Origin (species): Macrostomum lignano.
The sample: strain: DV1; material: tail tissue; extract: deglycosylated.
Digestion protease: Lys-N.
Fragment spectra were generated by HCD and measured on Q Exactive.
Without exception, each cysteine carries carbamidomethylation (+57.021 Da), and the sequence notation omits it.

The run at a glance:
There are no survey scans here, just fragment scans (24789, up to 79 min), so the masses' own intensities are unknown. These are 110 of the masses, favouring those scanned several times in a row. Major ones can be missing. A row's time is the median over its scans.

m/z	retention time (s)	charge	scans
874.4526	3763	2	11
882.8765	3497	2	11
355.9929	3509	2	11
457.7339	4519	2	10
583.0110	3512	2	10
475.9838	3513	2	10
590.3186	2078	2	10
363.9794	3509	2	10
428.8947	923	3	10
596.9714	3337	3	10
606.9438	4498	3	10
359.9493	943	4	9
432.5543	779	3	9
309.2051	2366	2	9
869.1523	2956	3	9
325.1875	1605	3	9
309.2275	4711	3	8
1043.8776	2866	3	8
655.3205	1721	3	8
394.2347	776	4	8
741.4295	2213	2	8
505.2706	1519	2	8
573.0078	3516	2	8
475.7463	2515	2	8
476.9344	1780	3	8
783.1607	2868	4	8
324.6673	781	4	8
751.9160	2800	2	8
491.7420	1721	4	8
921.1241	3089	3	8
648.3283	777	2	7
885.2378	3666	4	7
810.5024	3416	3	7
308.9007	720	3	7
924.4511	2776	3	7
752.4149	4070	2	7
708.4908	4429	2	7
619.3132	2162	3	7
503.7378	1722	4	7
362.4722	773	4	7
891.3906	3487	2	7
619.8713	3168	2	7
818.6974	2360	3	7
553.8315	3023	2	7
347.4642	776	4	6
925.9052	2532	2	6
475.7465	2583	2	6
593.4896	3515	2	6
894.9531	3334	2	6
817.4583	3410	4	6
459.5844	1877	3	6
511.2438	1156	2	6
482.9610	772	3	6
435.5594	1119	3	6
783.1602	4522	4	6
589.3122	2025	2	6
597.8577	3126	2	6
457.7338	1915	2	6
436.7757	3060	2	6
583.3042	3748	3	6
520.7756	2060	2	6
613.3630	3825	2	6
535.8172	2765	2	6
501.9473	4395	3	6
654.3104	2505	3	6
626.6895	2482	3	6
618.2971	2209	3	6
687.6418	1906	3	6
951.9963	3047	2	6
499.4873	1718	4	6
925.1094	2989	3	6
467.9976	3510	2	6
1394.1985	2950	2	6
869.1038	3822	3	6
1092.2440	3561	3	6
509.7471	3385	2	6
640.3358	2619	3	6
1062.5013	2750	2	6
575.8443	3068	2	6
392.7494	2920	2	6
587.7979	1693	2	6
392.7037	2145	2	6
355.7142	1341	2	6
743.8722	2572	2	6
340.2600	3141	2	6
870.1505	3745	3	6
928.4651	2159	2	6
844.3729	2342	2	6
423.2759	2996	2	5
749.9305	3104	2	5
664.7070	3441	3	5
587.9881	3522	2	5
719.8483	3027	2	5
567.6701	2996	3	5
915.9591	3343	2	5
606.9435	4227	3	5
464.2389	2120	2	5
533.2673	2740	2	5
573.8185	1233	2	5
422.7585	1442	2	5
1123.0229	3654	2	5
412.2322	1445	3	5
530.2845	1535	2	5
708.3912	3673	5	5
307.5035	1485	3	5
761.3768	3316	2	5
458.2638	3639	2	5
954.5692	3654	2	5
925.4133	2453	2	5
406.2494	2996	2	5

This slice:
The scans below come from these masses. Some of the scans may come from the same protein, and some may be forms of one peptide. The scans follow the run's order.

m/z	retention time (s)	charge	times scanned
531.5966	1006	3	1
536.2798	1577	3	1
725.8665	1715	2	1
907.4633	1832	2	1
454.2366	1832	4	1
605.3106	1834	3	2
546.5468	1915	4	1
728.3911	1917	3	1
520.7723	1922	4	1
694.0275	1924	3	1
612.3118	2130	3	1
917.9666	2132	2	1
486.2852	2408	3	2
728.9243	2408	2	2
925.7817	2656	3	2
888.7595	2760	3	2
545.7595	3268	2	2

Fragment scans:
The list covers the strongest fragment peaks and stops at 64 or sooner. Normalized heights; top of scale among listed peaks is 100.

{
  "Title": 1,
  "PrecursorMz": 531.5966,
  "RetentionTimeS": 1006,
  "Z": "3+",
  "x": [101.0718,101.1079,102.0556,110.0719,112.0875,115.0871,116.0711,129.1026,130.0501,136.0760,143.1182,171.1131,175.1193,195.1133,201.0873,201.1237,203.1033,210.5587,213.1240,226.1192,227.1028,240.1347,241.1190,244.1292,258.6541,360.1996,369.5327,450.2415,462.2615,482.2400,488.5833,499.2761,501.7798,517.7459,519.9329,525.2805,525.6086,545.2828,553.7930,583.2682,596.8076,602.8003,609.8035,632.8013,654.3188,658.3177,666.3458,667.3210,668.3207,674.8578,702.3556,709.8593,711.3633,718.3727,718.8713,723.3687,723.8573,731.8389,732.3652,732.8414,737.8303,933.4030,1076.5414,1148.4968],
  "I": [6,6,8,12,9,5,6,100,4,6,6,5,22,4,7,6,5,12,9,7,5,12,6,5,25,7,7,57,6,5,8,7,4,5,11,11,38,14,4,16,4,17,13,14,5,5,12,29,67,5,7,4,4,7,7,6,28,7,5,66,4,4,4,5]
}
Possible peptides: {"KEAVSQTEEERRM": 0.90}
Protein: Uncharacterized protein (BOX15_Mlig010720g2, A0A267EM05)
Annotation:
y3: 462.2615
y9^2: 583.2682
y10^2: 632.8013
y11^2: 668.3207
y12^2: 732.8414
y7-NH3: 933.4030
y9-NH3: 1148.4968
b2-H2O: 240.1347
b2-NH3: 241.1190
a1: 101.1079
immonium Q: 101.0718
immonium E: 102.0556
immonium R-NH3: 112.0875

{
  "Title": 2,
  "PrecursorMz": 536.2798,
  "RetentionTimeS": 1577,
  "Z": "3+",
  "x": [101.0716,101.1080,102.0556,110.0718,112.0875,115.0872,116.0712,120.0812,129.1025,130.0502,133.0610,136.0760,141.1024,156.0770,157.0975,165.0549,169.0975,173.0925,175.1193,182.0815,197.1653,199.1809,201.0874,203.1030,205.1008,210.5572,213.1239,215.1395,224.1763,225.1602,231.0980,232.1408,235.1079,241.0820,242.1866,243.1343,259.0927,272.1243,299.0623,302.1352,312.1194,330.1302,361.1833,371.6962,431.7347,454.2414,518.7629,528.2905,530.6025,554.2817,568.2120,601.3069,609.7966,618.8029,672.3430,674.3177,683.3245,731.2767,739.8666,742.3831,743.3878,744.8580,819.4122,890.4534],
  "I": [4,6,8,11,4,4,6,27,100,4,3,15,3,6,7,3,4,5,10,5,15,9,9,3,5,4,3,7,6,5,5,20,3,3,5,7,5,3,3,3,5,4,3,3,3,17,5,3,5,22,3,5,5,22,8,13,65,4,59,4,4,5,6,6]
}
Possible peptides: {"KLEEAEAFATREGR": 0.99}
Protein: Uncharacterized protein (BOX15_Mlig010720g2, A0A267EM05)
Annotation:
y1: 175.1193
y2: 232.1408
y3: 361.1833
y8^2: 454.2414
y9^2: 518.7629
y10^2: 554.2817
y11^2: 618.8029
y12^2: 683.3245
y13^2: 739.8666
b2: 242.1866
y5-NH3: 601.3069
y6-NH3: 672.3430
y7-NH3: 819.4122
y8-NH3: 890.4534
y11-H2O^2: 609.7966
y12-H2O^2: 674.3177
b2-H2O: 224.1763
b2-NH3: 225.1602
a1: 101.1080
parent-NH3^3: 530.6025
internal AT: 173.0925
internal EA: 201.0874
internal LE-CO: 215.1395
internal EE-CO: 231.0980
internal EE-H2O: 241.0820
internal LE: 243.1343
internal EE: 259.0927
internal AEA: 272.1243
internal EEA-H2O: 312.1194
internal EEA: 330.1302
immonium E: 102.0556
immonium R-NH3: 112.0875
immonium F: 120.0812

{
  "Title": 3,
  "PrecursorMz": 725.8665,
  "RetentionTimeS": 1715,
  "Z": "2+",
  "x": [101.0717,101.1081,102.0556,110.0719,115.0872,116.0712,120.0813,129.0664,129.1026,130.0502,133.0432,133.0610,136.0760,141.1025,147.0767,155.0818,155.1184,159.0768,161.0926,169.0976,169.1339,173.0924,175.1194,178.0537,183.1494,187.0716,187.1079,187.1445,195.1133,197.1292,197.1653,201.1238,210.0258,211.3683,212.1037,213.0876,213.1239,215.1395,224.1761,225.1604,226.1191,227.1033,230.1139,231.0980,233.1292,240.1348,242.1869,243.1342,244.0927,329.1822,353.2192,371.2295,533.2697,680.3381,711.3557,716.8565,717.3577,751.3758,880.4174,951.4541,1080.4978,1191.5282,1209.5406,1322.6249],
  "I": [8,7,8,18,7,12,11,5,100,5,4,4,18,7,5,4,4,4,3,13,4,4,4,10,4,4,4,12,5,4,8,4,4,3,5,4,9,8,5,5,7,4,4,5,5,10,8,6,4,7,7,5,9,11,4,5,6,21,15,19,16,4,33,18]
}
Possible peptides: {"KLEEAEAFATREG": 0.99}
Protein: Uncharacterized protein (BOX15_Mlig010720g2, A0A267EM05)
Annotation:
y5: 533.2697
y6: 680.3381
y7: 751.3758
y8: 880.4174
y9: 951.4541
y10: 1080.4978
y11: 1209.5406
y12: 1322.6249
b2: 242.1869
b3: 371.2295
y2-H2O: 187.0716
y11-H2O: 1191.5282
b2-H2O: 224.1761
b2-NH3: 225.1604
b3-H2O: 353.2192
a1: 101.1081
parent-H2O^2: 716.8565
immonium E: 102.0556
immonium F: 120.0813
parent-H2O^2+i: 717.3577

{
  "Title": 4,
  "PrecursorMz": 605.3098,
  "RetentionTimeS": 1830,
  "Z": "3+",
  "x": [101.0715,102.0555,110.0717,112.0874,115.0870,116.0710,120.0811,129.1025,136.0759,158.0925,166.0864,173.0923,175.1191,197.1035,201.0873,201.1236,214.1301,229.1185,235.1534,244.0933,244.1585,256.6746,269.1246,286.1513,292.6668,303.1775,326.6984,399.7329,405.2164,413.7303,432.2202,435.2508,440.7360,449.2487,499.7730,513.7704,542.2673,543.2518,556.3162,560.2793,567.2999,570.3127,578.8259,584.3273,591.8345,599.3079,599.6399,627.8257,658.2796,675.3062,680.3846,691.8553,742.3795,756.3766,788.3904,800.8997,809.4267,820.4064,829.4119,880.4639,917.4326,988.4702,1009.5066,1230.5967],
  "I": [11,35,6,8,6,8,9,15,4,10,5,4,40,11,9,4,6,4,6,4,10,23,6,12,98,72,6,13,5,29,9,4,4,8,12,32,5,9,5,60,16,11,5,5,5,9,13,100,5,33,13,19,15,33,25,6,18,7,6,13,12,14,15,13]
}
Possible peptides: {"GRVRDLEAELDQEQR": 0.99}
Protein: Uncharacterized protein (BOX15_Mlig010720g2, A0A267EM05)
Annotation:
y1: 175.1191
y2: 303.1775
y3: 432.2202
y4: 560.2793
y5: 675.3062
y6: 788.3904
y7: 917.4326
y8: 988.4702
y10: 1230.5967
y13^2: 800.8997
b2: 214.1301
b4^2: 235.1534
b5: 584.3273
b5^2: 292.6668
b7^2: 413.7303
b8^2: 449.2487
b9^2: 513.7704
b10^2: 570.3127
b11^2: 627.8257
b12^2: 691.8553
b13^2: 756.3766
b14^2: 820.4064
y1-NH3: 158.0925
y2-NH3: 286.1513
y4-H2O: 542.2673
y4-NH3: 543.2518
y5-NH3: 658.2796
b2-NH3: 197.1035
b5-NH3: 567.2999
b6-NH3: 680.3846
b7-NH3: 809.4267
b7-NH3^2: 405.2164
b8-NH3: 880.4639
b8-NH3^2: 440.7360
b9-NH3: 1009.5066
parent-H2O^3: 599.3079
parent-NH3^3: 599.6399
internal EA-CO: 173.0923
internal EA: 201.0873
internal DL-CO: 201.1236
internal DL: 229.1185
internal DQ: 244.0933
immonium Q: 101.0715
immonium E: 102.0555
immonium R-NH3: 112.0874

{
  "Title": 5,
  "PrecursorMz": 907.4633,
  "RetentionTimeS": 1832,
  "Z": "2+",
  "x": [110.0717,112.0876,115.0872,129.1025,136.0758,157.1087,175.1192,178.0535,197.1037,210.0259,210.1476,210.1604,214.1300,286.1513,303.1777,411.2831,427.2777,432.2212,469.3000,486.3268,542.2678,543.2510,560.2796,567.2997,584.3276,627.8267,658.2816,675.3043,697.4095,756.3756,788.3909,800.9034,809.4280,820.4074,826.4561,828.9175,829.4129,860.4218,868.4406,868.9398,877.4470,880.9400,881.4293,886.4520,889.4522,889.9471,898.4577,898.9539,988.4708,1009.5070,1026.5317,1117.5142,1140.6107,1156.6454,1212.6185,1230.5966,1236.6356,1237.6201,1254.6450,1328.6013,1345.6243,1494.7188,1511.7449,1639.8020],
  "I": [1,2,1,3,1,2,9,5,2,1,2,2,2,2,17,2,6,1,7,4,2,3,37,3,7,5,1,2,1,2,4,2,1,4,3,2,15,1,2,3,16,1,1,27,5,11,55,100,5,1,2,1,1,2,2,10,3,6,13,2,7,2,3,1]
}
The same neutral mass as scan 4, at another charge and at about the same time. The peaks in common include that scan's y2, y3, y4, y5, y6, y8, y10 and y13^2.
Possible peptides: {"GRVRDLEAELDQEQR": 0.99}
Protein: Uncharacterized protein (BOX15_Mlig010720g2, A0A267EM05)
Annotation:
y1: 175.1192
y2: 303.1777
y3: 432.2212
y4: 560.2796
y5: 675.3043
y6: 788.3909
y8: 988.4708
y9: 1117.5142
y10: 1230.5966
y11: 1345.6243
y13^2: 800.9034
b2: 214.1300
b4: 469.3000
b5: 584.3276
b6: 697.4095
b7: 826.4561
b9: 1026.5317
b11: 1254.6450
b11^2: 627.8267
b13: 1511.7449
b13^2: 756.3756
b14: 1639.8020
b14^2: 820.4074
y1-H2O: 157.1087
y2-NH3: 286.1513
y4-H2O: 542.2678
y4-NH3: 543.2510
y5-NH3: 658.2816
y11-NH3: 1328.6013
b2-NH3: 197.1037
b5-NH3: 567.2997
b7-NH3: 809.4280
b9-NH3: 1009.5070
b11-H2O: 1236.6356
b11-NH3: 1237.6201
b13-NH3: 1494.7188
parent-H2O^2: 898.4577
parent-NH3^2: 898.9539
immonium R-NH3: 112.0876

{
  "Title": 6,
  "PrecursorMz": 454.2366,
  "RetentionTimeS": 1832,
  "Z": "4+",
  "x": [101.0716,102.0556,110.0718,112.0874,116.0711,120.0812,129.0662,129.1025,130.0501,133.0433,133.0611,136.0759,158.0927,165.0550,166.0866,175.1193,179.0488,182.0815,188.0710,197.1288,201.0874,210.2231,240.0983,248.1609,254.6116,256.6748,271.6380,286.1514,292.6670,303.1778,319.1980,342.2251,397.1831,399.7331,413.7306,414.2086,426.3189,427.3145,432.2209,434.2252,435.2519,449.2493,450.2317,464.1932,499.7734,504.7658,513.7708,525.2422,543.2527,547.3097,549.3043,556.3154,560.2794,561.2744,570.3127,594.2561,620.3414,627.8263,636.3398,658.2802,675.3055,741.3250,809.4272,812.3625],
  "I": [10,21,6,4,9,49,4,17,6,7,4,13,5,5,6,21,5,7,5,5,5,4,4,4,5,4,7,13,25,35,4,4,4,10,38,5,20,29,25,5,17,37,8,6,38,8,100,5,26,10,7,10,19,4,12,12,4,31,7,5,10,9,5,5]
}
The same neutral mass as scan 5, at another charge and at about the same time. The peaks in common include that scan's b11^2, y1, y2, y3, y4 and y5.
Possible peptides: {"GRVRDLEAELDQEQR": 0.99}
Protein: Uncharacterized protein (BOX15_Mlig010720g2, A0A267EM05)
Annotation:
y1: 175.1193
y2: 303.1778
y3: 432.2209
y4: 560.2794
y5: 675.3055
b5^2: 292.6670
b7^2: 413.7306
b8^2: 449.2493
b9^2: 513.7708
b10^2: 570.3127
b11^2: 627.8263
y1-NH3: 158.0927
y2-NH3: 286.1514
y3-H2O: 414.2086
y4-NH3: 543.2527
y4-H2O^2: 271.6380
y5-NH3: 658.2802
b7-NH3: 809.4272
b9-H2O^2: 504.7658
internal EA: 201.0874
immonium Q: 101.0716
immonium E: 102.0556
immonium R-NH3: 112.0874

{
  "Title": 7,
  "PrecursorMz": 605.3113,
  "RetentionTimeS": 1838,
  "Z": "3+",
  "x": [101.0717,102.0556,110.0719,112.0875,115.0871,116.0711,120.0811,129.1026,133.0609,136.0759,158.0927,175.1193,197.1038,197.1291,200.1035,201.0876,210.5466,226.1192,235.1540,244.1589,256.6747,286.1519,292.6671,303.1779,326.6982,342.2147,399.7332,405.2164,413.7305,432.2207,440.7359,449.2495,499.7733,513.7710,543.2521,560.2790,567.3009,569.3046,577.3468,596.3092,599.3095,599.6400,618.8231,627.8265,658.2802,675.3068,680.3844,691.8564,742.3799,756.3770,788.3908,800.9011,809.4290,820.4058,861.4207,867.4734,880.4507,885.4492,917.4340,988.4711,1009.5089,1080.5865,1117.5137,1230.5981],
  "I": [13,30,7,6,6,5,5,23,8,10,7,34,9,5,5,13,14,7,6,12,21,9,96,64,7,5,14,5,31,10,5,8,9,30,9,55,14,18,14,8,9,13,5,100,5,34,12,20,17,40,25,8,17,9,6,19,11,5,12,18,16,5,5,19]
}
The same neutral mass as scan 5, in a different charge state and at about the same time. Recurring here: scan 5's y3, y4, y5, y6, y8, y9, y10 and y13^2.
Possible peptides: {"GRVRDLEAELDQEQR": 0.99}
Protein: Uncharacterized protein (BOX15_Mlig010720g2, A0A267EM05)
Annotation:
y1: 175.1193
y2: 303.1779
y3: 432.2207
y4: 560.2790
y5: 675.3068
y6: 788.3908
y7: 917.4340
y8: 988.4711
y9: 1117.5137
y10: 1230.5981
y13^2: 800.9011
b4^2: 235.1540
b5^2: 292.6671
b7^2: 413.7305
b8^2: 449.2495
b9^2: 513.7710
b11^2: 627.8265
b12^2: 691.8564
b13^2: 756.3770
b14^2: 820.4058
y1-NH3: 158.0927
y2-NH3: 286.1519
y4-NH3: 543.2521
y5-NH3: 658.2802
b2-NH3: 197.1038
b5-NH3: 567.3009
b6-NH3: 680.3844
b7-NH3: 809.4290
b7-NH3^2: 405.2164
b8-NH3^2: 440.7359
b9-NH3: 1009.5089
b11-H2O^2: 618.8231
parent-H2O^3: 599.3095
parent-NH3^3: 599.6400
internal EA: 201.0876
immonium Q: 101.0717
immonium E: 102.0556
immonium R-NH3: 112.0875

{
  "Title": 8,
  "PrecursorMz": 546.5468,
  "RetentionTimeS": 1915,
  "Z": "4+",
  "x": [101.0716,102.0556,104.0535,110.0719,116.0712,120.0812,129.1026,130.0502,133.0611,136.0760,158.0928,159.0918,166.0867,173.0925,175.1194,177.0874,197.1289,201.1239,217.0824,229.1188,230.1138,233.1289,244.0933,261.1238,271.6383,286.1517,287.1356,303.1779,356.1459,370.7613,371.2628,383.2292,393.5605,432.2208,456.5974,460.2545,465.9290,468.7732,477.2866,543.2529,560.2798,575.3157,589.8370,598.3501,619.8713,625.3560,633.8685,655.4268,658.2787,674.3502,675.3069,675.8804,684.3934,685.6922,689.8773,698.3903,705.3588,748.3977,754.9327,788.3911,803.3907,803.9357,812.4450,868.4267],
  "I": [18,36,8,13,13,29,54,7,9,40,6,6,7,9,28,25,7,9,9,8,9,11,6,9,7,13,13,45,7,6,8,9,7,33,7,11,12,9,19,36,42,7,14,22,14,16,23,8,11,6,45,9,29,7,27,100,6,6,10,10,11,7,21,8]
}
Relative to scan 6, this peptide measures about 369.24 Da heavier. Shared peaks include scan 6's y1, y2, y3, y4 and y5. Shifted by that mass, divided by the ion's charge: scan 6's b5^2 to 477.2866 (b8^2 here), b7^2 to 598.3501 (b10^2 here), b8^2 to 633.8685 (b11^2 here), b9^2 to 698.3903 (b12^2 here), b10^2 to 754.9327 (b13^2 here).
Possible peptides: {"KLQGRVRDLEAELDQEQR": 0.99}
Protein: Uncharacterized protein (BOX15_Mlig010720g2, A0A267EM05)
Annotation:
y1: 175.1194
y2: 303.1779
y3: 432.2208
y4: 560.2798
y5: 675.3069
y6: 788.3911
y17^3: 685.6922
b8^2: 477.2866
b10^2: 598.3501
b11^2: 633.8685
b12^2: 698.3903
b12^3: 465.9290
b13^2: 754.9327
b14^2: 812.4450
y1-NH3: 158.0928
y2-NH3: 286.1517
y4-NH3: 543.2529
y4-H2O^2: 271.6383
y5-NH3: 658.2787
b8-NH3^2: 468.7732
b10-NH3^2: 589.8370
b11-NH3^2: 625.3560
b12-NH3^2: 689.8773
b14-NH3^2: 803.9357
internal DL-CO: 201.1239
internal DL: 229.1188
internal DQ: 244.0933
immonium Q: 101.0716
immonium E: 102.0556

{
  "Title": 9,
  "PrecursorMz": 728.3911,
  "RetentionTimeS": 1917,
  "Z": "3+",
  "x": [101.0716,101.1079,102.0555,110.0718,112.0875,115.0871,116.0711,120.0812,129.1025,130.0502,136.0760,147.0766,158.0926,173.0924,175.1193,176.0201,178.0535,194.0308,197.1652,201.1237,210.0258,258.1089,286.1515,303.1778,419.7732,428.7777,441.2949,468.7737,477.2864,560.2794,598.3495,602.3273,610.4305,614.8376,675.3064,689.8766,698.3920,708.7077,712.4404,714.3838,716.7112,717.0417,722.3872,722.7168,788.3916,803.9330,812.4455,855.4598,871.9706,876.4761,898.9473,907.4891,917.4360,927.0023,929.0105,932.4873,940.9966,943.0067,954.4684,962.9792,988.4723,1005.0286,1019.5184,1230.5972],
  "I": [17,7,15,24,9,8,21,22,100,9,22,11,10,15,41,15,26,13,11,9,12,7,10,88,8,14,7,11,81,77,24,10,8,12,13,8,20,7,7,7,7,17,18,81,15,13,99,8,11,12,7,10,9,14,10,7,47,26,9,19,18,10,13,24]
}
The same neutral mass as scan 8, at another charge and at about the same time. Shared peaks include that scan's b10^2, b12^2, b14^2, y1, y2, y4, y5 and y6.
Possible peptides: {"KLQGRVRDLEAELDQEQR": 0.99}
Protein: Uncharacterized protein (BOX15_Mlig010720g2, A0A267EM05)
Annotation:
y1: 175.1193
y2: 303.1778
y4: 560.2794
y5: 675.3064
y6: 788.3916
y7: 917.4360
y8: 988.4723
y10: 1230.5972
b7^2: 419.7732
b8^2: 477.2864
b10^2: 598.3495
b12^2: 698.3920
b14^2: 812.4455
b15^2: 876.4761
b16^2: 940.9966
b17^2: 1005.0286
y1-NH3: 158.0926
y2-NH3: 286.1515
y15-NH3^2: 898.9473
y16-NH3^2: 962.9792
y17-NH3^2: 1019.5184
b8-NH3^2: 468.7737
b12-NH3^2: 689.8766
b14-NH3^2: 803.9330
b16-NH3^2: 932.4873
a1: 101.1079
parent-H2O^3: 722.3872
parent-NH3^3: 722.7168
internal QE: 258.1089
immonium Q: 101.0716
immonium E: 102.0555
immonium R-NH3: 112.0875

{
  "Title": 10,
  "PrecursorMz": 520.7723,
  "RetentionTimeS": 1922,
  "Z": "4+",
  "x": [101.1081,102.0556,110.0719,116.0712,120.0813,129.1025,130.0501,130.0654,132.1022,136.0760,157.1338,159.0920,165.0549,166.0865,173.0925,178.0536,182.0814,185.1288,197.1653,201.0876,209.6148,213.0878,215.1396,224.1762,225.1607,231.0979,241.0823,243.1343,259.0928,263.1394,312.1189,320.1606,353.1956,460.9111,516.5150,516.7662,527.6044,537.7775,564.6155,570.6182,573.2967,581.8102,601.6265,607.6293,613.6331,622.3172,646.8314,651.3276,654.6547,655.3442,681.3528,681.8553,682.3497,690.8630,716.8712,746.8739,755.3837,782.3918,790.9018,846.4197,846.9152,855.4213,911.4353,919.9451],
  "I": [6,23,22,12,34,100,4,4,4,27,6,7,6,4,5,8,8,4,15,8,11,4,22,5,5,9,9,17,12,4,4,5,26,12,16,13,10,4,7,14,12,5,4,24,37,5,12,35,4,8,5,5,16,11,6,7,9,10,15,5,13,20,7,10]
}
Relative to scan 2, this peptide measures about 473.24 Da heavier. Moved by the same mass, divided by the ion's charge: scan 2's y8^2 to 690.8630 (y12^2 here), y9^2 to 755.3837 (y13^2 here), y10^2 to 790.9018 (y14^2 here), y11^2 to 855.4213 (y15^2 here), y12^2 to 919.9451 (y16^2 here).
Possible peptides: {"KLEEAEAFATREGRRMVS": 0.99}
Protein: Uncharacterized protein (BOX15_Mlig010720g2, A0A267EM05)
Annotation:
y6^2: 353.1956
y10^2: 581.8102
y11^2: 655.3442
y12^2: 690.8630
y12^3: 460.9111
y13^2: 755.3837
y14^2: 790.9018
y14^3: 527.6044
y15^2: 855.4213
y15^3: 570.6182
y16^2: 919.9451
y16^3: 613.6331
y17^3: 651.3276
y9-NH3^2: 537.7775
y10-NH3^2: 573.2967
y11-NH3^2: 646.8314
y12-H2O^2: 681.8553
y13-NH3^2: 746.8739
y14-NH3^2: 782.3918
y15-H2O^2: 846.4197
y15-NH3^2: 846.9152
y16-NH3^2: 911.4353
b2-H2O: 224.1762
b2-NH3: 225.1607
a1: 101.1081
parent-NH3^4: 516.5150
internal AT: 173.0925
internal EA: 201.0876
internal LE-CO: 215.1396
internal EE-CO: 231.0979
internal EE-H2O: 241.0823
internal LE: 243.1343
internal EE: 259.0928
internal FAT: 320.1606
immonium E: 102.0556
immonium F: 120.0813
parent-NH3^4+i: 516.7662

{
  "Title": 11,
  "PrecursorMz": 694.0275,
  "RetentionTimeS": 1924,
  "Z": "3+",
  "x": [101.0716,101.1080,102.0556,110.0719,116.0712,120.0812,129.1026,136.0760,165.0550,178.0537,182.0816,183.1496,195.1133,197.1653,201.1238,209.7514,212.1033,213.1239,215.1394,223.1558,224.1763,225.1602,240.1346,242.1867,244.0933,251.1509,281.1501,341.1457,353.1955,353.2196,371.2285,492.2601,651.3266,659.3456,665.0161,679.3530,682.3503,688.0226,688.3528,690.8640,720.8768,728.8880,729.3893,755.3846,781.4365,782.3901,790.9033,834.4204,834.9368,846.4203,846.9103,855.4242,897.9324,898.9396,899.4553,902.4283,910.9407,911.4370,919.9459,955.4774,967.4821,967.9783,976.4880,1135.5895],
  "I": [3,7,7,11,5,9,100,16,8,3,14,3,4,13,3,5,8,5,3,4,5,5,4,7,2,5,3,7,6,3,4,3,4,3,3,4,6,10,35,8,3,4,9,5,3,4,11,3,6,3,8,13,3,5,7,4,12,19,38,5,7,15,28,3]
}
Same neutral mass as scan 10, in a different charge state and at about the same time. The peaks in common include that scan's y6^2, y12^2, y13^2, y14^2, y15^2, y16^2 and y17^3.
Possible peptides: {"KLEEAEAFATREGRRMVS": 0.99}
Protein: Uncharacterized protein (BOX15_Mlig010720g2, A0A267EM05)
Annotation:
y4: 492.2601
y6^2: 353.1955
y7: 834.4204
y12^2: 690.8640
y13^2: 755.3846
y14^2: 790.9033
y15^2: 855.4242
y16^2: 919.9459
y17^2: 976.4880
y17^3: 651.3266
b2: 242.1867
b3: 371.2285
b12^2: 688.3528
y14-NH3^2: 782.3901
y15-H2O^2: 846.4203
y15-NH3^2: 846.9103
y16-H2O^2: 910.9407
y16-NH3^2: 911.4370
y17-H2O^2: 967.4821
y17-NH3^2: 967.9783
b2-H2O: 224.1763
b2-NH3: 225.1602
b3-H2O: 353.2196
a1: 101.1080
parent-H2O^3: 688.0226
immonium E: 102.0556
immonium F: 120.0812

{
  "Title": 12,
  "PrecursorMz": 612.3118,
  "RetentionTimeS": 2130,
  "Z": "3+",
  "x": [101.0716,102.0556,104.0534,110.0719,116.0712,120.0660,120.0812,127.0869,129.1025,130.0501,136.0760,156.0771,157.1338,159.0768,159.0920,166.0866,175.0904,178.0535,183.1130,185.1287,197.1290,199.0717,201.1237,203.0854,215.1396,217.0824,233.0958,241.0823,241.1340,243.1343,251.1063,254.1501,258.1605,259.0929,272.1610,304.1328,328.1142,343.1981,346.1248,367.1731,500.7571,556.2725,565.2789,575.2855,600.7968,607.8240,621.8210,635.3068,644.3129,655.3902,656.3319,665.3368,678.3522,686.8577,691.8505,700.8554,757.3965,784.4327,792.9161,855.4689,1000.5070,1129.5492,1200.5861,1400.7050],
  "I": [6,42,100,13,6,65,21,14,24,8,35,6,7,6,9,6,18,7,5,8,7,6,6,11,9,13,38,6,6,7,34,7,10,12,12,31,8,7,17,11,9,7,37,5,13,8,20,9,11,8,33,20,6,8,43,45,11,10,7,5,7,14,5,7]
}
Possible peptides: {"KRQIEESEEISAIAMT": 0.99}
Protein: Uncharacterized protein (BOX15_Mlig010720g2, A0A267EM05)
Annotation:
y1: 120.0660
y2: 251.1063
b5: 655.3902
b6: 784.4327
b8: 1000.5070
b8^2: 500.7571
b9: 1129.5492
b9^2: 565.2789
b10^2: 621.8210
b11^2: 665.3368
b12: 1400.7050
b12^2: 700.8554
b13^2: 757.3965
b14^2: 792.9161
y1-H2O: 102.0556
y2-H2O: 233.0958
y3-H2O: 304.1328
y6-H2O: 575.2855
b9-H2O^2: 556.2725
b11-H2O^2: 656.3319
b12-H2O^2: 691.8505
internal AI-CO: 157.1338
internal SA: 159.0768
internal AM-CO: 175.0904
internal IS-H2O: 183.1130
internal AI: 185.1287
internal ES-H2O: 199.0717
internal IS: 201.1237
internal AM: 203.0854
internal IE-CO: 215.1396
internal ES: 217.0824
internal EE-H2O: 241.0823
internal IE: 243.1343
internal ISA-H2O: 254.1501
internal EE: 259.0929
internal ISA: 272.1610
internal EES-H2O: 328.1142
internal SAIA: 343.1981
internal EES: 346.1248
immonium Q: 101.0716
immonium M: 104.0534

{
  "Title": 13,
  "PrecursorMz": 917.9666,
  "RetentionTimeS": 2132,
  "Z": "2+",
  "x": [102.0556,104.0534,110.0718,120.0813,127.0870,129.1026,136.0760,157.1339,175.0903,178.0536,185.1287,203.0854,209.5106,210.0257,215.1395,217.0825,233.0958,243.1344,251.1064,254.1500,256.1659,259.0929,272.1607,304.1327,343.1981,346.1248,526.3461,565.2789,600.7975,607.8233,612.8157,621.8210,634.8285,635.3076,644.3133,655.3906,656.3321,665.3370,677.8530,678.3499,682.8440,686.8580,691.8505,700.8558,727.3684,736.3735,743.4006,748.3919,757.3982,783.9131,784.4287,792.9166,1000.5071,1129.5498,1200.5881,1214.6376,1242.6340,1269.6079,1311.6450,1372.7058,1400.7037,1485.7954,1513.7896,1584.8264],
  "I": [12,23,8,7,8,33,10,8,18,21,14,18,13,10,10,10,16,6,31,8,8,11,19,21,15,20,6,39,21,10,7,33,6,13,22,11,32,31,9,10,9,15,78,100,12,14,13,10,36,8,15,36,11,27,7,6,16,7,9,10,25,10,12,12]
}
The same neutral mass as scan 12, at another charge and at about the same time. Recurring here: scan 12's b9^2, b10^2, b11^2, b12, b12^2, b13^2, b14^2 and y2.
Possible peptides: {"KRQIEESEEISAIAMT": 0.99}
Protein: Uncharacterized protein (BOX15_Mlig010720g2, A0A267EM05)
Annotation:
y2: 251.1064
b4: 526.3461
b5: 655.3906
b6: 784.4287
b8: 1000.5071
b9: 1129.5498
b9^2: 565.2789
b10: 1242.6340
b10^2: 621.8210
b11^2: 665.3370
b12: 1400.7037
b12^2: 700.8558
b13: 1513.7896
b13^2: 757.3982
b14: 1584.8264
b14^2: 792.9166
y1-H2O: 102.0556
y2-H2O: 233.0958
y3-H2O: 304.1327
b10-H2O^2: 612.8157
b11-H2O: 1311.6450
b11-H2O^2: 656.3321
b12-H2O^2: 691.8505
b13-H2O^2: 748.3919
b14-H2O^2: 783.9131
a10: 1214.6376
a12: 1372.7058
a13: 1485.7954
internal AI-CO: 157.1339
internal AM-CO: 175.0903
internal AI: 185.1287
internal AM: 203.0854
internal IE-CO: 215.1395
internal ES: 217.0825
internal IE: 243.1344
internal ISA-H2O: 254.1500
internal AIA: 256.1659
internal EE: 259.0929
internal ISA: 272.1607
internal SAIA: 343.1981
internal EES: 346.1248
immonium M: 104.0534

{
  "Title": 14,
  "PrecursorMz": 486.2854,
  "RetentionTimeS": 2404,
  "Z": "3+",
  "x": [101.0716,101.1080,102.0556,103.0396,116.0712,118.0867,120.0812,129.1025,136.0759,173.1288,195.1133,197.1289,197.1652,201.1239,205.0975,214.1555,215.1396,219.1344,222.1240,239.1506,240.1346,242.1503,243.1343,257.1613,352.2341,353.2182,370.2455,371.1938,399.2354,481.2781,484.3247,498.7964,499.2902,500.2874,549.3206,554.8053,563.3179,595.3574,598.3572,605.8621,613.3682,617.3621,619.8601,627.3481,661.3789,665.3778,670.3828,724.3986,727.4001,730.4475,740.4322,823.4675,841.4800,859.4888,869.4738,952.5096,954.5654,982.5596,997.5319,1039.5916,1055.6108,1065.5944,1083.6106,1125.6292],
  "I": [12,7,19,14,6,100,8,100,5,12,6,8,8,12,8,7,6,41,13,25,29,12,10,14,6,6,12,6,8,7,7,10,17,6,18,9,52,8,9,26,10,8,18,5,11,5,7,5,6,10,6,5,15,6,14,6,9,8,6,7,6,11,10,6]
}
Possible peptides: {"KQLEVEIREITV": 0.99}
Protein: Uncharacterized protein (BOX15_Mlig010720g2, A0A267EM05)
Annotation:
y1: 118.0867
y2: 219.1344
y5: 617.3621
y6: 730.4475
y7: 859.4888
b2: 257.1613
b3: 370.2455
b4: 499.2902
b5: 598.3572
b6: 727.4001
b8^2: 498.7964
b9: 1125.6292
b9^2: 563.3179
b10^2: 619.8601
b11^2: 670.3828
y2-H2O: 201.1239
y7-H2O: 841.4800
b2-H2O: 239.1506
b2-NH3: 240.1346
b3-H2O: 352.2341
b3-NH3: 353.2182
b4-H2O: 481.2781
b9-NH3^2: 554.8053
b11-H2O^2: 661.3789
a1: 101.1080
internal IT-H2O: 197.1289
internal QL-CO: 214.1555
internal IT: 215.1396
internal QL: 242.1503
internal LE: 243.1343
internal QLE: 371.1938
internal EIR: 399.2354
internal REIT: 500.2874
immonium Q: 101.0716
immonium E: 102.0556

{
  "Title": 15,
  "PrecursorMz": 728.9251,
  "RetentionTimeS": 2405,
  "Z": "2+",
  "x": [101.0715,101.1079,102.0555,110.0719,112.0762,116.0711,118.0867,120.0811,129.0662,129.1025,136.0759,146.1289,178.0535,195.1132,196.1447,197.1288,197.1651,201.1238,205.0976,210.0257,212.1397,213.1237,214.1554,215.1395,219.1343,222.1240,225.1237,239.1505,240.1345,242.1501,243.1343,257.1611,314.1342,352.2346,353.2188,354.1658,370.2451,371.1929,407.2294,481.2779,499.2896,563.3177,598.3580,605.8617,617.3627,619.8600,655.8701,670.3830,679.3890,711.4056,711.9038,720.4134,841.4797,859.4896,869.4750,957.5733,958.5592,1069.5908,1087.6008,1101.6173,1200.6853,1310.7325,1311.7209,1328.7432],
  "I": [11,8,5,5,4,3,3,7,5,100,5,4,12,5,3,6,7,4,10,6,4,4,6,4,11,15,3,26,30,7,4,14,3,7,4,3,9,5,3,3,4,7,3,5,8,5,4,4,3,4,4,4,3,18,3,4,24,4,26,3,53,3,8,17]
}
Same neutral mass as scan 14, in a different charge state and at about the same time. Recurring here: that scan's b5, b9^2, b10^2, b11^2, y1, y2, y5 and y7.
Possible peptides: {"KQLEVEIREITV": 0.99}
Protein: Uncharacterized protein (BOX15_Mlig010720g2, A0A267EM05)
Annotation:
y1: 118.0867
y2: 219.1343
y5: 617.3627
y7: 859.4896
y8: 958.5592
y9: 1087.6008
y10: 1200.6853
y11: 1328.7432
b2: 257.1611
b3: 370.2451
b4: 499.2896
b5: 598.3580
b9^2: 563.3177
b10^2: 619.8600
b11^2: 670.3830
y2-H2O: 201.1238
y7-H2O: 841.4797
y9-H2O: 1069.5908
y11-H2O: 1310.7325
y11-NH3: 1311.7209
y11-H2O^2: 655.8701
b2-H2O: 239.1505
b2-NH3: 240.1345
b3-H2O: 352.2346
b3-NH3: 353.2188
b4-H2O: 481.2779
a1: 101.1079
parent-NH3^2: 720.4134
internal IT-H2O: 197.1288
internal QL-CO: 214.1554
internal IT: 215.1395
internal LE-H2O: 225.1237
internal QL: 242.1501
internal LE: 243.1343
internal QLE: 371.1929
immonium Q: 101.0715
immonium E: 102.0555

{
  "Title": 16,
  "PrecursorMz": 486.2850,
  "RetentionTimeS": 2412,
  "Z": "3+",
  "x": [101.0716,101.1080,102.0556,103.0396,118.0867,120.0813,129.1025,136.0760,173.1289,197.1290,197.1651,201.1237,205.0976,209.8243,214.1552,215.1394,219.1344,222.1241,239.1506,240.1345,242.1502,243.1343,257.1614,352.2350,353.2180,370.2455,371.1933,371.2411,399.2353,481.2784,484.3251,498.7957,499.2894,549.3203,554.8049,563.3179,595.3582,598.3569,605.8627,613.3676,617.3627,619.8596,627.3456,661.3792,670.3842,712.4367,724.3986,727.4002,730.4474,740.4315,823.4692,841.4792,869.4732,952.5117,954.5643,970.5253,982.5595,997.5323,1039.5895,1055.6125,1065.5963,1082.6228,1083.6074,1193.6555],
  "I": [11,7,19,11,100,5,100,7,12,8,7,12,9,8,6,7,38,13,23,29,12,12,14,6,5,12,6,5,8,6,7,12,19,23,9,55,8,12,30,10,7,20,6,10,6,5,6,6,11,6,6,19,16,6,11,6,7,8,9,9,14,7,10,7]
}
Same precursor as scan 14 and at about the same time. The peaks in common include that scan's b8^2, b9^2, b10^2, b11^2, y1, y2, y5 and y6.
Possible peptides: {"KQLEVEIREITV": 0.99}
Protein: Uncharacterized protein (BOX15_Mlig010720g2, A0A267EM05)
Annotation:
y1: 118.0867
y2: 219.1344
y5: 617.3627
y6: 730.4474
b2: 257.1614
b3: 370.2455
b4: 499.2894
b5: 598.3569
b6: 727.4002
b8^2: 498.7957
b9^2: 563.3179
b10^2: 619.8596
b11^2: 670.3842
y2-H2O: 201.1237
y6-H2O: 712.4367
y7-H2O: 841.4792
b2-H2O: 239.1506
b2-NH3: 240.1345
b3-H2O: 352.2350
b3-NH3: 353.2180
b4-H2O: 481.2784
b9-NH3^2: 554.8049
b11-H2O^2: 661.3792
a1: 101.1080
internal IT-H2O: 197.1290
internal QL-CO: 214.1552
internal IT: 215.1394
internal QL: 242.1502
internal LE: 243.1343
internal QLE: 371.1933
internal EIR: 399.2353
immonium Q: 101.0716
immonium E: 102.0556

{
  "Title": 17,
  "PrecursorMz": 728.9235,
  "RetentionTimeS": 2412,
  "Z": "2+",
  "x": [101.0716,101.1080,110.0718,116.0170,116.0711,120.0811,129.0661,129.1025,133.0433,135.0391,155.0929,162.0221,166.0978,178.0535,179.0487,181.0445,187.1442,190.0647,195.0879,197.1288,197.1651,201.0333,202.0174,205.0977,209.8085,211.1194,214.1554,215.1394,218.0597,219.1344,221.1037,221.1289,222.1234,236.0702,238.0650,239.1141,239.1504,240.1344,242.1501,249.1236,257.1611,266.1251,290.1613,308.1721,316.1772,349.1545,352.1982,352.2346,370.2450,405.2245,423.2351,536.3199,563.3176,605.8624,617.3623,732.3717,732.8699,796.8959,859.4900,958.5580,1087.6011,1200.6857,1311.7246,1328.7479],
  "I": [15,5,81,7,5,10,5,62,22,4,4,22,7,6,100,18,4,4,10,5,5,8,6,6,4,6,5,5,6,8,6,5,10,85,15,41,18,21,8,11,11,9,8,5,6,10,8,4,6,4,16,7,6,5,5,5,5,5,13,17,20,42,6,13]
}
The same neutral mass as scan 16, in a different charge state and at about the same time. Recurring here: scan 16's b2, b3, b9^2, y2 and y5.
Possible peptides: {"KQLEVEIREITV": 0.99}
Protein: Uncharacterized protein (BOX15_Mlig010720g2, A0A267EM05)
Annotation:
y2: 219.1344
y5: 617.3623
y7: 859.4900
y8: 958.5580
y9: 1087.6011
y10: 1200.6857
y11: 1328.7479
b2: 257.1611
b3: 370.2450
b9^2: 563.3176
y11-NH3: 1311.7246
b2-H2O: 239.1504
b2-NH3: 240.1344
b3-H2O: 352.2346
a1: 101.1080
immonium Q: 101.0716

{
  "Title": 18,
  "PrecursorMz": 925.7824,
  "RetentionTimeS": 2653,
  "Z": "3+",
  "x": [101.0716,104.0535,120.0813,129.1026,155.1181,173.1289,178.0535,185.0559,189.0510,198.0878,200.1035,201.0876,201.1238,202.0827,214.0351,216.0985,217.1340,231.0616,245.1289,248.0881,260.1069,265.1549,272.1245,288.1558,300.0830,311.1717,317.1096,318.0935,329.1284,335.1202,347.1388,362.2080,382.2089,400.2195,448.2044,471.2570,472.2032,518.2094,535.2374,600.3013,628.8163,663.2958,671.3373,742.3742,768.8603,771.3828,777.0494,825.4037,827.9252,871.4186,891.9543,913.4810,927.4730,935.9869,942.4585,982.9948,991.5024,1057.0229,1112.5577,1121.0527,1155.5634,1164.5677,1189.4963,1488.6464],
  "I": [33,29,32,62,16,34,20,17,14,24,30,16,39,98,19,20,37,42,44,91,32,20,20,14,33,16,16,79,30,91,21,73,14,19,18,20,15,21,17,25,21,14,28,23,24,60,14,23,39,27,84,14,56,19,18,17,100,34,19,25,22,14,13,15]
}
Possible peptides: {"KAAEAEAAEATGRLGDLQAQMQSLSND": 0.99}
Protein: Uncharacterized protein (BOX15_Mlig010720g2, A0A267EM05)
Annotation:
y2: 248.0881
y3: 335.1202
y4: 448.2044
y5: 535.2374
y6: 663.2958
b4: 400.2195
b5: 471.2570
b6: 600.3013
b7: 671.3373
b8: 742.3742
b9: 871.4186
b10: 942.4585
b13^2: 628.8163
b16^2: 771.3828
b17^2: 827.9252
b18^2: 891.9543
b19^2: 927.4730
b20^2: 991.5024
b21^2: 1057.0229
b22^2: 1121.0527
b23^2: 1164.5677
y2-NH3: 231.0616
y3-H2O: 317.1096
y3-NH3: 318.0935
y5-NH3: 518.2094
b4-H2O: 382.2089
b20-NH3^2: 982.9948
b23-H2O^2: 1155.5634
internal SL-CO: 173.1289
internal QS-H2O: 198.0878
internal QA: 200.1035
internal AE: 201.0876
internal SL: 201.1238
internal SN: 202.0827
internal QS: 216.0985
internal QM: 260.1069
internal AAE: 272.1245
internal SLS: 288.1558
internal MQS-H2O: 329.1284
internal MQS: 347.1388
immonium Q: 101.0716
immonium M: 104.0535

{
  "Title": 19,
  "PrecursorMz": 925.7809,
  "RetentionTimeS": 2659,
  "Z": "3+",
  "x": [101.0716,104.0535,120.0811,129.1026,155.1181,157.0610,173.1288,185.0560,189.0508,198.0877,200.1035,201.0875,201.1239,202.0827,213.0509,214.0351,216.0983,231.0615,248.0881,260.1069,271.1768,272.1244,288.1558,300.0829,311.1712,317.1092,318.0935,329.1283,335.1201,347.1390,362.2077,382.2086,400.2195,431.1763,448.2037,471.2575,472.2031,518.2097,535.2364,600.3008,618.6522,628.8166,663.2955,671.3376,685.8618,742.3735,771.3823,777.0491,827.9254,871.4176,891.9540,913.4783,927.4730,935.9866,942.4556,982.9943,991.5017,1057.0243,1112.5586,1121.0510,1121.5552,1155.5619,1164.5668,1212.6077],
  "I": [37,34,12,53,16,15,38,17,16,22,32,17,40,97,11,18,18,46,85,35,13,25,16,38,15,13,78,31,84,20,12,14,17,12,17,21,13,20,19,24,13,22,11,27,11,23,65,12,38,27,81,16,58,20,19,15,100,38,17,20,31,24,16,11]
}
Same precursor as scan 18 and at about the same time. Recurring here: scan 18's b21^2, b22^2, b23^2, y2, y3, y4, y5 and y6.
Possible peptides: {"KAAEAEAAEATGRLGDLQAQMQSLSND": 0.99}
Protein: Uncharacterized protein (BOX15_Mlig010720g2, A0A267EM05)
Annotation:
y2: 248.0881
y3: 335.1201
y4: 448.2037
y5: 535.2364
y6: 663.2955
b3: 271.1768
b4: 400.2195
b5: 471.2575
b6: 600.3008
b7: 671.3376
b8: 742.3735
b9: 871.4176
b10: 942.4556
b13^2: 628.8166
b16^2: 771.3823
b17^2: 827.9254
b18^2: 891.9540
b19^2: 927.4730
b20^2: 991.5017
b21^2: 1057.0243
b22^2: 1121.0510
b23^2: 1164.5668
y2-NH3: 231.0615
y3-H2O: 317.1092
y3-NH3: 318.0935
y4-NH3: 431.1763
y5-NH3: 518.2097
b4-H2O: 382.2086
b20-NH3^2: 982.9943
b23-H2O^2: 1155.5619
b24-NH3^2: 1212.6077
internal SL-CO: 173.1288
internal QS-H2O: 198.0877
internal QA: 200.1035
internal AE: 201.0875
internal SL: 201.1239
internal SN: 202.0827
internal QS: 216.0983
internal QM: 260.1069
internal AAE: 272.1244
internal SLS: 288.1558
internal MQS-H2O: 329.1283
internal MQS: 347.1390
immonium Q: 101.0716
immonium M: 104.0535
b22^2+i: 1121.5552

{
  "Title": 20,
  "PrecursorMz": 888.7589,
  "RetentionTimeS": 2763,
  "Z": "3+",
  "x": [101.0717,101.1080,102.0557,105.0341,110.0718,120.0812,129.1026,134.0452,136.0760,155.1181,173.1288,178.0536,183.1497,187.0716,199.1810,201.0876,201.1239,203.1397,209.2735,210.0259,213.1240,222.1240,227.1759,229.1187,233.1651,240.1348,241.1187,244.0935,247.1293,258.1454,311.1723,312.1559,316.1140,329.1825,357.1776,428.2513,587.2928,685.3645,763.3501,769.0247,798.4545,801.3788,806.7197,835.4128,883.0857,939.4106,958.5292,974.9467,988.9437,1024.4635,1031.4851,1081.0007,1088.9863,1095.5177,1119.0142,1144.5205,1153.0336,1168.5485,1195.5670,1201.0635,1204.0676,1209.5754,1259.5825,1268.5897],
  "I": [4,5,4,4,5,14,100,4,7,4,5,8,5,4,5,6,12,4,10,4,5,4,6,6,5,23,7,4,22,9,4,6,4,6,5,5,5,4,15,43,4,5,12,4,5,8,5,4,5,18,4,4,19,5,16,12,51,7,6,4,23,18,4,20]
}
Compared with scan 1, this peptide measures about 1071.49 Da heavier. Moved by the same mass, divided by the ion's charge: scan 1's y9^2 to 1119.0142 (y18^2 here), y10^2 to 1168.5485 (y19^2 here), y11^2 to 1204.0676 (y20^2 here), y12^2 to 1268.5897 (y21^2 here).
Possible peptides: {"KEAVSQTEEERRMNMELQDLLD": 0.90}
Protein: Uncharacterized protein (BOX15_Mlig010720g2, A0A267EM05)
Annotation:
y1: 134.0452
y2: 247.1293
y18^2: 1119.0142
y19^2: 1168.5485
y20^2: 1204.0676
y21^2: 1268.5897
b2: 258.1454
b3: 329.1825
b4: 428.2513
b16^2: 974.9467
b17^2: 1031.4851
b18^2: 1095.5177
b19^2: 1153.0336
b20^2: 1209.5754
y2-H2O: 229.1187
y21-H2O^2: 1259.5825
b2-H2O: 240.1348
b2-NH3: 241.1187
b3-H2O: 311.1723
b3-NH3: 312.1559
b19-NH3^2: 1144.5205
b20-NH3^2: 1201.0635
a1: 101.1080
parent-NH3^3: 883.0857
internal LL-CO: 199.1810
internal EA: 201.0876
internal LL: 227.1759
internal QD: 244.0935
internal LQD: 357.1776
immonium Q: 101.0717
immonium E: 102.0557

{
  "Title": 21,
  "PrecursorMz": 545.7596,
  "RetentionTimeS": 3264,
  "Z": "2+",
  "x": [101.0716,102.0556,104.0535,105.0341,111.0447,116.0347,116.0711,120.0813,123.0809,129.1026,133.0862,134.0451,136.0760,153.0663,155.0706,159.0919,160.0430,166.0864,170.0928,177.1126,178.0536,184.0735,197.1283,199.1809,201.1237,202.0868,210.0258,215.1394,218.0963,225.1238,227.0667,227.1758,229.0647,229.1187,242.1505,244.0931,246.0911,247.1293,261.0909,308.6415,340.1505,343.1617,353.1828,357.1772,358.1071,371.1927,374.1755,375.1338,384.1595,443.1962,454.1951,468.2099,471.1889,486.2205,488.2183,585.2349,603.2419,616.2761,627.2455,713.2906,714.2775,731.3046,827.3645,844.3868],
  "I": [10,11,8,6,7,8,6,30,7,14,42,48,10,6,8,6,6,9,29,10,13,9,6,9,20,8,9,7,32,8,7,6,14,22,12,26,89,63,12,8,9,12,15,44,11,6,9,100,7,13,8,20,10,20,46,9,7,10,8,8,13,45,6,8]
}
Possible peptides: {"NMELQDLLD": 0.99}
Protein: Uncharacterized protein (BOX15_Mlig010720g2, A0A267EM05)
Annotation:
y1: 134.0451
y2: 247.1293
b2: 246.0911
b3: 375.1338
b4: 488.2183
b5: 616.2761
b6: 731.3046
b7: 844.3868
y1-H2O: 116.0347
y2-H2O: 229.1187
b2-NH3: 229.0647
b3-NH3: 358.1071
b4-NH3: 471.1889
b6-H2O: 713.2906
b6-NH3: 714.2775
b7-NH3: 827.3645
a2: 218.0963
internal LL-CO: 199.1809
internal LL: 227.1758
internal LQ: 242.1505
internal QD: 244.0931
internal ME: 261.0909
internal ELQ-H2O: 353.1828
internal LQD: 357.1772
internal ELQ: 371.1927
internal MEL: 374.1755
internal ELQD: 486.2205
immonium Q: 101.0716
immonium E: 102.0556
immonium M: 104.0535

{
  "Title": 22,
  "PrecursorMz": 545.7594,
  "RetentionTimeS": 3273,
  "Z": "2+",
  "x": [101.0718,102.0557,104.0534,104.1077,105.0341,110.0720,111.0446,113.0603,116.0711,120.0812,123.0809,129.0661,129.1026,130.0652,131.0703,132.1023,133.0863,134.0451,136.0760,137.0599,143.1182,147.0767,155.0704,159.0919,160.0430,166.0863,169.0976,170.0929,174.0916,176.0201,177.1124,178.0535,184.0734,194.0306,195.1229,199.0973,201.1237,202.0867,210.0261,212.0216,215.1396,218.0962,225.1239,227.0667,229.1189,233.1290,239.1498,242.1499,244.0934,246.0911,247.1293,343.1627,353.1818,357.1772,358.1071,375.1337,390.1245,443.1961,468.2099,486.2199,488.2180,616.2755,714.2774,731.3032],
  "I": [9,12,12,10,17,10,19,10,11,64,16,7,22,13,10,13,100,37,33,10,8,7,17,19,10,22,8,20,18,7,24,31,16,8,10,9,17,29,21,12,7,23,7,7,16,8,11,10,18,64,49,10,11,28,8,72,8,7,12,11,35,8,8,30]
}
The same precursor as scan 21 and at about the same time. Recurring here: scan 21's b2, b3, b4, b5, b6, y1 and y2.
Possible peptides: {"NMELQDLLD": 0.99}
Protein: Uncharacterized protein (BOX15_Mlig010720g2, A0A267EM05)
Annotation:
y1: 134.0451
y2: 247.1293
b2: 246.0911
b3: 375.1337
b4: 488.2180
b5: 616.2755
b6: 731.3032
y2-H2O: 229.1189
b3-NH3: 358.1071
b6-NH3: 714.2774
a2: 218.0962
internal LQD: 357.1772
internal ELQD: 486.2199
immonium Q: 101.0718
immonium E: 102.0557
immonium M: 104.0534

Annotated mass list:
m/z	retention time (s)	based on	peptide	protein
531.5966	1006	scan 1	KEAVSQTEEERRM	Uncharacterized protein (A0A267EM05)
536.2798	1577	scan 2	KLEEAEAFATREGR	Uncharacterized protein (A0A267EM05)
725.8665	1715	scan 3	KLEEAEAFATREG	Uncharacterized protein (A0A267EM05)
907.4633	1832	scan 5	GRVRDLEAELDQEQR	Uncharacterized protein (A0A267EM05)
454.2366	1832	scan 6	GRVRDLEAELDQEQR	Uncharacterized protein (A0A267EM05)
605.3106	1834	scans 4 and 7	GRVRDLEAELDQEQR	Uncharacterized protein (A0A267EM05)
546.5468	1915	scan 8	KLQGRVRDLEAELDQEQR	Uncharacterized protein (A0A267EM05)
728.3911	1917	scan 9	KLQGRVRDLEAELDQEQR	Uncharacterized protein (A0A267EM05)
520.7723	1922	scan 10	KLEEAEAFATREGRRMVS	Uncharacterized protein (A0A267EM05)
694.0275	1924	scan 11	KLEEAEAFATREGRRMVS	Uncharacterized protein (A0A267EM05)
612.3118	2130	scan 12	KRQIEESEEISAIAMT	Uncharacterized protein (A0A267EM05)
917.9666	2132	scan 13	KRQIEESEEISAIAMT	Uncharacterized protein (A0A267EM05)
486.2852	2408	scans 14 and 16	KQLEVEIREITV	Uncharacterized protein (A0A267EM05)
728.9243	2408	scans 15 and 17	KQLEVEIREITV	Uncharacterized protein (A0A267EM05)
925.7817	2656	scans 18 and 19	KAAEAEAAEATGRLGDLQAQMQSLSND	Uncharacterized protein (A0A267EM05)
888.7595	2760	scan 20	KEAVSQTEEERRMNMELQDLLD	Uncharacterized protein (A0A267EM05)
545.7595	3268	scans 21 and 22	NMELQDLLD	Uncharacterized protein (A0A267EM05)

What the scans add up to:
- Scans 1, 2, 3, 4, 5, 6, 7, 8, 9, 10, 11, 12, 13, 14, 15, 16, 17, 18, 19, 20, 21 and 22: 11 peptides of Uncharacterized protein (BOX15_Mlig010720g2, A0A267EM05). These scans cover residues 644-670, 728-775, 792-813 and 823-838 of its 894 residues.